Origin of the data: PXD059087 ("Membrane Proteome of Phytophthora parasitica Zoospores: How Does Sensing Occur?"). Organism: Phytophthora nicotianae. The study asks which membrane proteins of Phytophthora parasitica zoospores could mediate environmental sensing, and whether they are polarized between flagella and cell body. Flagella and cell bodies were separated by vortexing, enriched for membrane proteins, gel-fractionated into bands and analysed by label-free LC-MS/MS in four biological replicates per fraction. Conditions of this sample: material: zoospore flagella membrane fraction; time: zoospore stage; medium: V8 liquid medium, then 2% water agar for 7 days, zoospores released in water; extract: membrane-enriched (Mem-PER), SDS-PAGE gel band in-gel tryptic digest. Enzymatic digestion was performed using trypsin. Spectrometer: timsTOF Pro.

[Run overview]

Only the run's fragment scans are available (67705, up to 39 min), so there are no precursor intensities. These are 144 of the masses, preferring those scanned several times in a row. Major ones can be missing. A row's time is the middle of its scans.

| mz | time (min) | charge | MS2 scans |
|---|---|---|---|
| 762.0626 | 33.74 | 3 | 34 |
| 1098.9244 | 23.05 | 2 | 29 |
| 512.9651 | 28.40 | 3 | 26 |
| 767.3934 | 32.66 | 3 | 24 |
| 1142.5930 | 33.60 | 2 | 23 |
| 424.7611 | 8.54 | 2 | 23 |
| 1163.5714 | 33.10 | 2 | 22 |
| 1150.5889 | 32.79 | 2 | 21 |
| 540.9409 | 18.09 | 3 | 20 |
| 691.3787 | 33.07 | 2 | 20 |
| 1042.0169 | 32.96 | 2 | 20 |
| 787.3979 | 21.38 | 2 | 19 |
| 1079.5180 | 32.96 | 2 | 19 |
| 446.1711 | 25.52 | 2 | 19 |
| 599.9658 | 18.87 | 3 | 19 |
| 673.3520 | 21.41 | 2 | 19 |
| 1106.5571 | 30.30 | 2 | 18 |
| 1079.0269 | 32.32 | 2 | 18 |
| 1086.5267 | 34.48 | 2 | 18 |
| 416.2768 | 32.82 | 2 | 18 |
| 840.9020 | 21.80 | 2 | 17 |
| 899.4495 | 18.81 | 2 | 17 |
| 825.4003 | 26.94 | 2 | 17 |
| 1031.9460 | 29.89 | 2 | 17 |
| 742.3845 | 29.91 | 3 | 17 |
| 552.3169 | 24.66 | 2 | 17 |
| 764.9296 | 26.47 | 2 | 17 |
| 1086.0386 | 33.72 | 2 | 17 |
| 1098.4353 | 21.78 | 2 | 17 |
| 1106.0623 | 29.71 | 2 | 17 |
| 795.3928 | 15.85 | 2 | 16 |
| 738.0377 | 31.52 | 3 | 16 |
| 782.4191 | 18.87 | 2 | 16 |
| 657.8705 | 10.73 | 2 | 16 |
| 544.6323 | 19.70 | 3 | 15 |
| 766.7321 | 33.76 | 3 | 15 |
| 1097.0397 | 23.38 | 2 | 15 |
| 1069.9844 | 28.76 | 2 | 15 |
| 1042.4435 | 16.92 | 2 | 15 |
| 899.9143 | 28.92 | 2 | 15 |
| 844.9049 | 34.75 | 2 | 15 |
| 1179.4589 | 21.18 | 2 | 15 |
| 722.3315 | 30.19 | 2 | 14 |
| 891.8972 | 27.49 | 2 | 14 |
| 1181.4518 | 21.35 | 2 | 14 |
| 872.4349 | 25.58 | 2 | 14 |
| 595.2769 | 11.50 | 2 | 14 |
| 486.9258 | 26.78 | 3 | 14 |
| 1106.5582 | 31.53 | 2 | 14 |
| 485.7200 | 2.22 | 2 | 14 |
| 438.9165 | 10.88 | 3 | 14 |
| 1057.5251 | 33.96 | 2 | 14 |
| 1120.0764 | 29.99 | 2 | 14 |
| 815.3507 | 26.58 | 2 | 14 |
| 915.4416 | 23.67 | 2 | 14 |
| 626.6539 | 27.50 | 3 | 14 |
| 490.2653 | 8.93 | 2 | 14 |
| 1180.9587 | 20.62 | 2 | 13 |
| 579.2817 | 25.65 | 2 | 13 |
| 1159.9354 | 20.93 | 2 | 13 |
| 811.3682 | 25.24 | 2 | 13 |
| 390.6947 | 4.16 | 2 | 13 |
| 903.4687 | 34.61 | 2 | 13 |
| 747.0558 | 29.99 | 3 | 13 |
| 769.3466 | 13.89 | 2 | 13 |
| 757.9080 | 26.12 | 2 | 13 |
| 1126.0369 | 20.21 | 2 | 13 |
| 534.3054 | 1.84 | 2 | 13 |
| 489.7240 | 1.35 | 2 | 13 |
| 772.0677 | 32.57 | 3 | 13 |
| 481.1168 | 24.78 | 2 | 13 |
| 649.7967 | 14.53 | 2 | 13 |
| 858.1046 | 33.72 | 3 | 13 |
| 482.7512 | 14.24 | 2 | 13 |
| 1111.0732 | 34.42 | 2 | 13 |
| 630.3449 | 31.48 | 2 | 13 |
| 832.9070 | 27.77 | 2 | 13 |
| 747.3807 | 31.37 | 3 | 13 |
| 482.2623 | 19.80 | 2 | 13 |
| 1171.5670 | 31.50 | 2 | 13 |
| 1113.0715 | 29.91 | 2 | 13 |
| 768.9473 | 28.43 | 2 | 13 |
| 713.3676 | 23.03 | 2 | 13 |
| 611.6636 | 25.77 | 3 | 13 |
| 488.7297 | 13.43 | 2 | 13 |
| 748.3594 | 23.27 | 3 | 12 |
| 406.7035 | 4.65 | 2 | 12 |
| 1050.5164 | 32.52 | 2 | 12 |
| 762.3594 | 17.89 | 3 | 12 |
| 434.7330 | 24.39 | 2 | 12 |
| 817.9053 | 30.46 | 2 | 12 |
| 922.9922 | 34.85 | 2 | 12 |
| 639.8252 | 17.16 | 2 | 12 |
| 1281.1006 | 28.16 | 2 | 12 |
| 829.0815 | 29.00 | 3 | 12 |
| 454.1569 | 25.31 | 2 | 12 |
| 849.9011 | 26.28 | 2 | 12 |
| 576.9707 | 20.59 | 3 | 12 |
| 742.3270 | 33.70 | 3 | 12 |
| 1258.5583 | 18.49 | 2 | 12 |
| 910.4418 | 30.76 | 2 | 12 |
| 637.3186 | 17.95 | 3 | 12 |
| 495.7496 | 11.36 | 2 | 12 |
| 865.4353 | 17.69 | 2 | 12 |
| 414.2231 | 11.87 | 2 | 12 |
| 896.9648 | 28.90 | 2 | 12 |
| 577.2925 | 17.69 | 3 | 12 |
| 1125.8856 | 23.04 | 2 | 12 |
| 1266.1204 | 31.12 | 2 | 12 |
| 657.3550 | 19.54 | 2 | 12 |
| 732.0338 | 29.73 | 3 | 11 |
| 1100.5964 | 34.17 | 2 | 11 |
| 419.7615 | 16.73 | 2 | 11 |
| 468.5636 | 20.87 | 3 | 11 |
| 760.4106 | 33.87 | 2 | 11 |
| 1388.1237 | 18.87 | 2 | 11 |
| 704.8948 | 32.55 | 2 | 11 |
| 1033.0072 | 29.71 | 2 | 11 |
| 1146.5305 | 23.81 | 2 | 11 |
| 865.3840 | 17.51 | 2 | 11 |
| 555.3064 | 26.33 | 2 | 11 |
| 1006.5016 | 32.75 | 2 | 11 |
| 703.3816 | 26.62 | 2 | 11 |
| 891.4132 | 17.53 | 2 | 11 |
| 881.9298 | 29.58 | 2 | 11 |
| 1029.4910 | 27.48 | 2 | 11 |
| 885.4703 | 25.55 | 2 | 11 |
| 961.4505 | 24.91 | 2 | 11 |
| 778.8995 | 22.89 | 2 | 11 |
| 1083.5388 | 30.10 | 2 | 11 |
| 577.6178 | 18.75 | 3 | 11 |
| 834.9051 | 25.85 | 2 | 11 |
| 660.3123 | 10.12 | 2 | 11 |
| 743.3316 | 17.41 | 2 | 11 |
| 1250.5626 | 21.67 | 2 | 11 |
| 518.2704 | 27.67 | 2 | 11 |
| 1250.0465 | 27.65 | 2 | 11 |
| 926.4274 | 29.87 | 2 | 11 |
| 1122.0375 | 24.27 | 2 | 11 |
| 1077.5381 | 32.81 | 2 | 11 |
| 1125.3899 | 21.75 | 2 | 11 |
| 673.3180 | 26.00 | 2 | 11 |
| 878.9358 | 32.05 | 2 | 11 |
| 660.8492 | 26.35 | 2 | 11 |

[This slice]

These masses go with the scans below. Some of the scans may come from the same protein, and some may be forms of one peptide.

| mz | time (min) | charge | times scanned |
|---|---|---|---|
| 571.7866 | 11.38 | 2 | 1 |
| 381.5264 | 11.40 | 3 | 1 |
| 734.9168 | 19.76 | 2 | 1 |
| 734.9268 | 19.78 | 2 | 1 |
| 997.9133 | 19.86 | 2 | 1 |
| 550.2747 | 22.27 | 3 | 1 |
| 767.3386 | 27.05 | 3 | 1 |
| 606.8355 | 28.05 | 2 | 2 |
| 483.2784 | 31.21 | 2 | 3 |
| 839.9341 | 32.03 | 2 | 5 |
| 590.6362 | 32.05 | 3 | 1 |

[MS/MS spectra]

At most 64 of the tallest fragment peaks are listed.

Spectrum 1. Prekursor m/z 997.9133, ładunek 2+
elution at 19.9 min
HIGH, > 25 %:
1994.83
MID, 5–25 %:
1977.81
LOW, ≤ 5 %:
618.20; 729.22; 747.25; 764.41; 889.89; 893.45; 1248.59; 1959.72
Interpretation: SEDGNDEPEEENQSFLR (high)
Protein: ER membrane protein complex subunit 10 (L915_05794, W2H5I7)
Fragment ions: 1994.83 [p], 1248.59 [y10], 747.25 [b7], 729.22 [b7-H2O], 618.20 [b6], 764.41 [y6], 893.45 [y7], 889.89 [y15^2+]

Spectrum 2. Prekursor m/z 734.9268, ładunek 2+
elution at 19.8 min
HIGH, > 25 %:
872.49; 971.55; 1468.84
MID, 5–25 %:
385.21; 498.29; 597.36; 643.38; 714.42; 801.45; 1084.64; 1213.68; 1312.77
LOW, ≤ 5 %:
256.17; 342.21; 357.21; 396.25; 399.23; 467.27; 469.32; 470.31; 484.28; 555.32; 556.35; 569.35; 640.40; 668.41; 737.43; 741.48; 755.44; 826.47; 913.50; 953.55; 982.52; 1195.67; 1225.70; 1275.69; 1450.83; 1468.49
Interpretation: GVVEIVASASSPKPK (very high)
Protein: ER membrane protein complex subunit 10 (L915_05794, W2H5I7)
Fragment ions: 1468.84 [p], 971.55 [y10], 872.49 [y9], 801.45 [y8], 1084.64 [y11], 1312.77 [y13], 1213.68 [y12], 385.21 [b4], 498.29 [b5], 714.42 [y7], 597.36 [b6], 643.38 [y6], 1195.67 [y12-H2O], 556.35 [y5], 668.41 [b7], 469.32 [y4], 826.47 [b9], 913.50 [b10], 953.55 [y10-H2O], 755.44 [b8], 982.52 [b11-H2O], 737.43 [b8-H2O], 256.17 [b3], 1225.70 [b13]

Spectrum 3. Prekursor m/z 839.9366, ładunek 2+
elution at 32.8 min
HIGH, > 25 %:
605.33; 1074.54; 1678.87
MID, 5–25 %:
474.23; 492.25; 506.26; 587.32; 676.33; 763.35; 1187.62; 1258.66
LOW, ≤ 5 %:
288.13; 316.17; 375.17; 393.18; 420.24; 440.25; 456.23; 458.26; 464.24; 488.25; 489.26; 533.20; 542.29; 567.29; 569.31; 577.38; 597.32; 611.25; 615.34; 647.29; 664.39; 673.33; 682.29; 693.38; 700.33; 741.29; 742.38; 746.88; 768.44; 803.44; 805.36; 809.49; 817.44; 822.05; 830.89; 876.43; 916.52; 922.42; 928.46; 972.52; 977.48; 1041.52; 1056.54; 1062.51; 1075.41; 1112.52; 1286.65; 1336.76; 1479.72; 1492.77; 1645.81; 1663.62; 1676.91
Interpretation: VSFSALPTLSADDVEK (very high)
Protein: ER membrane protein complex subunit 10 (L915_05794, W2H5I7)
Fragment ions: 1074.54 [y10], 1678.87 [p], 605.33 [b6], 1187.62 [y11], 587.32 [b6-H2O], 492.25 [b5], 763.35 [y7], 676.33 [y6], 1258.66 [y12], 474.23 [b5-H2O], 977.48 [y9], 316.17 [b3-H2O], 1286.65 [b13-H2O], 393.18 [internal SFSA], 916.52 [b9], 803.44 [b8], 1056.54 [y10-H2O], 746.88 [y14^2+], 876.43 [y8], 1492.77 [y14]

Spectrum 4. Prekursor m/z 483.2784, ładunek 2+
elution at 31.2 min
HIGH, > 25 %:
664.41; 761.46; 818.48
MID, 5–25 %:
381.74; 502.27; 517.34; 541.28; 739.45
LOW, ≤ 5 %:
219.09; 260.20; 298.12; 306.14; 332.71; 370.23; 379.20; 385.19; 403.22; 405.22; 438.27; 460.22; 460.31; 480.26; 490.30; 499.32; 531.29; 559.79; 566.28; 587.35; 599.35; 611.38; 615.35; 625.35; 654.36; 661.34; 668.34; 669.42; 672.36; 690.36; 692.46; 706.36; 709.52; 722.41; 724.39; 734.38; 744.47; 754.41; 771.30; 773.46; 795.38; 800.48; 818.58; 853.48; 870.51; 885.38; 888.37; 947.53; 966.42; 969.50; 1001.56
Interpretation: FGPFGTVLK (very high)
Protein: ER membrane protein complex subunit 10 (L915_05794, W2H5I7)
Fragment ions: 761.46 [y7], 818.48 [y8], 664.41 [y6], 517.34 [y5], 502.27 [internal PFGTV], 615.35 [internal PFGTVL], 800.48 [y8-H2O], 405.22 [internal FGTV], 706.36 [b7], 499.32 [y5-H2O], 260.20 [y2], 460.31 [y4], 306.14 [internal FGT]

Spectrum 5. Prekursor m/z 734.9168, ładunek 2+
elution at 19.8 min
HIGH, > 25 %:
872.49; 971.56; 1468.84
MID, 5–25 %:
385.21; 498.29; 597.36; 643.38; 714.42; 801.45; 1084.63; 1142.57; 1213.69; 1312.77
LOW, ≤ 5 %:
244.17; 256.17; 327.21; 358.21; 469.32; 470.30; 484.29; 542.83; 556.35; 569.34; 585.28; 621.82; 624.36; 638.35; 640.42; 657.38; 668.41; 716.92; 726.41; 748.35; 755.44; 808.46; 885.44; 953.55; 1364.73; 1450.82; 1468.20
The same precursor as scan 2 and at about the same time. Shared peaks include scan 2's y6, y7, y8, y9, y10, y11, y12 and y13.
Interpretation: GVVEIVASASSPKPK (high)
Protein: ER membrane protein complex subunit 10 (L915_05794, W2H5I7)
Fragment ions: 1468.84 [p], 971.56 [y10], 872.49 [y9], 801.45 [y8], 1312.77 [y13], 1213.69 [y12], 1084.63 [y11], 643.38 [y6], 498.29 [b5], 385.21 [b4], 597.36 [b6], 714.42 [y7], 256.17 [b3], 470.30 [a5], 542.83 [y11^2+], 469.32 [y4], 755.44 [b8], 668.41 [b7], 808.46 [b9-H2O], 953.55 [y10-H2O], 556.35 [y5], 726.41 [p-NH3^2+], 244.17 [y2]

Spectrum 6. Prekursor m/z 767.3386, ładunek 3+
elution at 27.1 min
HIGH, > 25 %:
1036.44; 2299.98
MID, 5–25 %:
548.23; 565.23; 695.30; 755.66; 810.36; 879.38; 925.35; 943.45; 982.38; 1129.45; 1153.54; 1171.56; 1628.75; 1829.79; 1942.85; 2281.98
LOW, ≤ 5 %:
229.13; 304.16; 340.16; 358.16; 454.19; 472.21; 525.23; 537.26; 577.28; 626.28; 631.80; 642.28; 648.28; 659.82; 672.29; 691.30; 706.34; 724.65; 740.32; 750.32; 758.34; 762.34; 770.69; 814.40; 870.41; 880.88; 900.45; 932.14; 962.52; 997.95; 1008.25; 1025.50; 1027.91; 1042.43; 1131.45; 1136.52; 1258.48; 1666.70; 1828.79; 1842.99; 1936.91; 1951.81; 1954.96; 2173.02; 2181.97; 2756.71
Interpretation: EVENAELKEEFGDDFEDER (very high)
Protein: ER membrane protein complex subunit 10 (L915_05794, W2H5I7)
Fragment ions: 2299.98 [p], 1036.44 [y17^2+], 1942.85 [y16], 982.38 [y8], 695.30 [y5], 925.35 [y7], 1153.54 [b10-H2O], 879.38 [y14^2+], 548.23 [y4], 1129.45 [y9], 1171.56 [b10], 565.23 [y9^2+], 525.23 [b5-H2O], 1027.91 [y17-NH3^2+], 358.16 [b3], 648.28 [y16^3+], 472.21 [b4], 304.16 [y2], 691.30 [y17^3+], 1828.79 [y15], 659.82 [b11^2+], 340.16 [b3-H2O], 672.29 [b6], 577.28 [b10-H2O^2+], 454.19 [b4-H2O], 1258.48 [y10], 1025.50 [b9-NH3]

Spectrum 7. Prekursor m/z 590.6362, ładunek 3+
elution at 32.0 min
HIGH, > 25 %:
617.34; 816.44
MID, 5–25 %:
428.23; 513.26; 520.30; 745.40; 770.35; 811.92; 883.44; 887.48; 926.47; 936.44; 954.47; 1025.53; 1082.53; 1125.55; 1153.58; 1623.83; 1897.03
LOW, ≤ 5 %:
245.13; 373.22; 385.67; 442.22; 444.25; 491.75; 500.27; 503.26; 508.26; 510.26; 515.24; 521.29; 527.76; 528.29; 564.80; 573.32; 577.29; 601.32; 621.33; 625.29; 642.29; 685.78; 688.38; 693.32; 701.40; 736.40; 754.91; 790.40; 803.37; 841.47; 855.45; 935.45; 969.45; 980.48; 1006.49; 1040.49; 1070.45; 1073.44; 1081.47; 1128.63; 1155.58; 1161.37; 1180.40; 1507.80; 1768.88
Interpretation: FDLEHQLAAGAPFTPR (very high)
Protein: ER membrane protein complex subunit 10 (L915_05794, W2H5I7)
Fragment ions: 617.34 [y5], 816.44 [y8], 745.40 [y7], 1082.53 [b10], 883.44 [b7], 954.47 [b8], 1153.58 [b11], 520.30 [y4], 770.35 [b6], 887.48 [y9], 811.92 [y15^2+], 513.26 [b9^2+], 688.38 [y6], 577.29 [b11^2+], 1507.80 [y14], 642.29 [b5], 508.26 [internal LEHQ], 1128.63 [y11], 503.26 [y4-NH3], 444.25 [y9^2+], 373.22 [y3], 442.22 [b7^2+], 385.67 [b6^2+]

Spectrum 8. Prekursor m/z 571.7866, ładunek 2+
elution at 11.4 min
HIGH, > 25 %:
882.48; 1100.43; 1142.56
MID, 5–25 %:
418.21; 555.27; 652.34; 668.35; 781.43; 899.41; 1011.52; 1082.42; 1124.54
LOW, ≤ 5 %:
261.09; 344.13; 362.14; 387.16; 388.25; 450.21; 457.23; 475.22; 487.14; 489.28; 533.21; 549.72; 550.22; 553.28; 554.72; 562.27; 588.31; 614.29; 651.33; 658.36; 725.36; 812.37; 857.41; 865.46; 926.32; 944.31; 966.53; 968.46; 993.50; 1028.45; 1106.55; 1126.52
Interpretation: METLLHQDR (very high)
Protein: ER membrane protein complex subunit 10 (L915_05794, W2H5I7)
Fragment ions: 1142.56 [p], 882.48 [y7], 555.27 [y4], 668.35 [y5], 781.43 [y6], 1011.52 [y8], 418.21 [y3], 993.50 [y8-H2O], 362.14 [b3], 344.13 [b3-H2O], 865.46 [y7-NH3], 475.22 [b4], 968.46 [b8], 651.33 [y5-NH3], 725.36 [b6], 588.31 [b5], 261.09 [b2]

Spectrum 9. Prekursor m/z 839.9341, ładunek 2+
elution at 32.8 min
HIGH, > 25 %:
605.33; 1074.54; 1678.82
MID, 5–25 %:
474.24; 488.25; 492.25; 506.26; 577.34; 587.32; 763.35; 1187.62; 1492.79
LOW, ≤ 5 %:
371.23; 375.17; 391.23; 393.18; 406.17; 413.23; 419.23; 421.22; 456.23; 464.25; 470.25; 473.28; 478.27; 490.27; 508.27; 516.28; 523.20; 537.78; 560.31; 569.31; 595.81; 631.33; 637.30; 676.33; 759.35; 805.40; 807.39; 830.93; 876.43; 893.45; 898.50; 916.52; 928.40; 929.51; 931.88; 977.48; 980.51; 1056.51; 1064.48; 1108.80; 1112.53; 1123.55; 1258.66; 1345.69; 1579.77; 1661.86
The same precursor as scan 3 and at about the same time. Shared peaks include scan 3's b9, y6, y7, y8, y9, y10, y11 and y12.
Interpretation: VSFSALPTLSADDVEK (very high)
Protein: ER membrane protein complex subunit 10 (L915_05794, W2H5I7)
Fragment ions: 1074.54 [y10], 605.33 [b6], 1187.62 [y11], 492.25 [b5], 577.34 [a6], 587.32 [b6-H2O], 763.35 [y7], 474.24 [b5-H2O], 876.43 [y8], 977.48 [y9], 1345.69 [y13], 393.18 [internal SFSA], 898.50 [b9-H2O], 676.33 [y6], 1258.66 [y12], 419.23 [internal FSAL], 537.78 [y10^2+], 830.93 [p-H2O^2+], 916.52 [b9], 464.25 [a5]

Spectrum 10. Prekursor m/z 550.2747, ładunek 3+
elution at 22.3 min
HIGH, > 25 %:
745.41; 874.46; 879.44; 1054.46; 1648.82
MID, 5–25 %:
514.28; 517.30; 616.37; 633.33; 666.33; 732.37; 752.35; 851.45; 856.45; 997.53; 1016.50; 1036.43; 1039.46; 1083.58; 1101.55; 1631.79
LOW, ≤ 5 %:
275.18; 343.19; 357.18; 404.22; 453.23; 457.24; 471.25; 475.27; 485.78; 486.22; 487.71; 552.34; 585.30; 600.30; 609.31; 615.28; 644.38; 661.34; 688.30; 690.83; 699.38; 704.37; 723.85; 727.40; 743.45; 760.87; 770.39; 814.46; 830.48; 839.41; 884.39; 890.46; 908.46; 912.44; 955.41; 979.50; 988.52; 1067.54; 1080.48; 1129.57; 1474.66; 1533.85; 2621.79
Interpretation: LREDFAFHLSDNGK (high)
Protein: ER membrane protein complex subunit 10 (L915_05794, W2H5I7)
Fragment ions: 1648.82 [p], 879.44 [b7], 1016.50 [b8], 732.37 [b6], 633.33 [y6], 851.45 [a7], 666.33 [b11^2+], 704.37 [a6], 661.34 [b5], 770.39 [y7], 1129.57 [b9], 600.30 [b10-NH3^2+]

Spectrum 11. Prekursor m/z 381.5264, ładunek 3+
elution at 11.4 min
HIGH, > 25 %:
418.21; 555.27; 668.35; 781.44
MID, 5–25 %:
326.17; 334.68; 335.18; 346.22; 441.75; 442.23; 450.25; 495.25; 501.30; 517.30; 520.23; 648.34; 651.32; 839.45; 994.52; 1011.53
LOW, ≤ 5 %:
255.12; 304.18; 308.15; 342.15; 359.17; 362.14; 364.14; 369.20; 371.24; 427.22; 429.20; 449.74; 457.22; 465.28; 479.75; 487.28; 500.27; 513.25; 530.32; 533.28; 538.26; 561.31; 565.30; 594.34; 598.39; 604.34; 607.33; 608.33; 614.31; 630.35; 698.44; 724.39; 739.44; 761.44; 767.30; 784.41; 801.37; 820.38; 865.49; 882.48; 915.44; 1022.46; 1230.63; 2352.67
Same neutral mass as scan 8, in a different charge state and at about the same time. The peaks in common include that scan's b3, y3, y4, y5, y6, y7 and y8.
Interpretation: METLLHQDR (very high)
Protein: ER membrane protein complex subunit 10 (L915_05794, W2H5I7)
Fragment ions: 555.27 [y4], 668.35 [y5], 781.44 [y6], 418.21 [y3], 1011.53 [y8], 994.52 [y8-NH3], 651.32 [y5-NH3], 326.17 [y5-NH3^2+], 441.75 [y7^2+], 334.68 [y5^2+], 362.14 [b3], 427.22 [b7^2+], 465.28 [internal TLLH], 457.22 [b4-H2O], 882.48 [y7]

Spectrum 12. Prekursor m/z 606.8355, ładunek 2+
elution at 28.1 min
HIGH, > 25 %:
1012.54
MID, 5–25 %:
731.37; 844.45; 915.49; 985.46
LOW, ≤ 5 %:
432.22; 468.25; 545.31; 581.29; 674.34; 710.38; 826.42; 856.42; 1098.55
Interpretation: SIPALGELEQR (very high)
Protein: ER membrane protein complex subunit 10 (L915_05794, W2H5I7)
Fragment ions: 1012.54 [y9], 731.37 [y6], 844.45 [y7], 915.49 [y8], 674.34 [y5], 545.31 [y4], 432.22 [y3]
Further peaks fit a co-eluting peptide: ILEFQGYDVK [z=2] - 581.29 [y5], 856.42 [y7], 985.46 [y8], 1098.55 [y9]

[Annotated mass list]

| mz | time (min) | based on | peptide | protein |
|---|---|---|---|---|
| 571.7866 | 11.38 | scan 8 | METLLHQDR | ER membrane protein complex subunit 10 (W2H5I7) |
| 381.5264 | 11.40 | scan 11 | METLLHQDR | ER membrane protein complex subunit 10 (W2H5I7) |
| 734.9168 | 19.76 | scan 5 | GVVEIVASASSPKPK | ER membrane protein complex subunit 10 (W2H5I7) |
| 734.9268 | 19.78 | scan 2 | GVVEIVASASSPKPK | ER membrane protein complex subunit 10 (W2H5I7) |
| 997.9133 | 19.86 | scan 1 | SEDGNDEPEEENQSFLR | ER membrane protein complex subunit 10 (W2H5I7) |
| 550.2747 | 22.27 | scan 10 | LREDFAFHLSDNGK | ER membrane protein complex subunit 10 (W2H5I7) |
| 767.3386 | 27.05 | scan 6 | EVENAELKEEFGDDFEDER | ER membrane protein complex subunit 10 (W2H5I7) |
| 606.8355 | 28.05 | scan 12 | SIPALGELEQR | ER membrane protein complex subunit 10 (W2H5I7) |
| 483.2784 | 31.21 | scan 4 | FGPFGTVLK | ER membrane protein complex subunit 10 (W2H5I7) |
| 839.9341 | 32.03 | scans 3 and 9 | VSFSALPTLSADDVEK | ER membrane protein complex subunit 10 (W2H5I7) |
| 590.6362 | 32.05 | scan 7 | FDLEHQLAAGAPFTPR | ER membrane protein complex subunit 10 (W2H5I7) |

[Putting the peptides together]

- Scans 1, 2, 3, 4, 5, 6, 7, 8, 9, 10, 11 and 12: 9 peptides of ER membrane protein complex subunit 10 (L915_05794, W2H5I7). These scans cover residues 29-58, 61-116, 148-161, 190-198 and 225-241 of its 285 residues.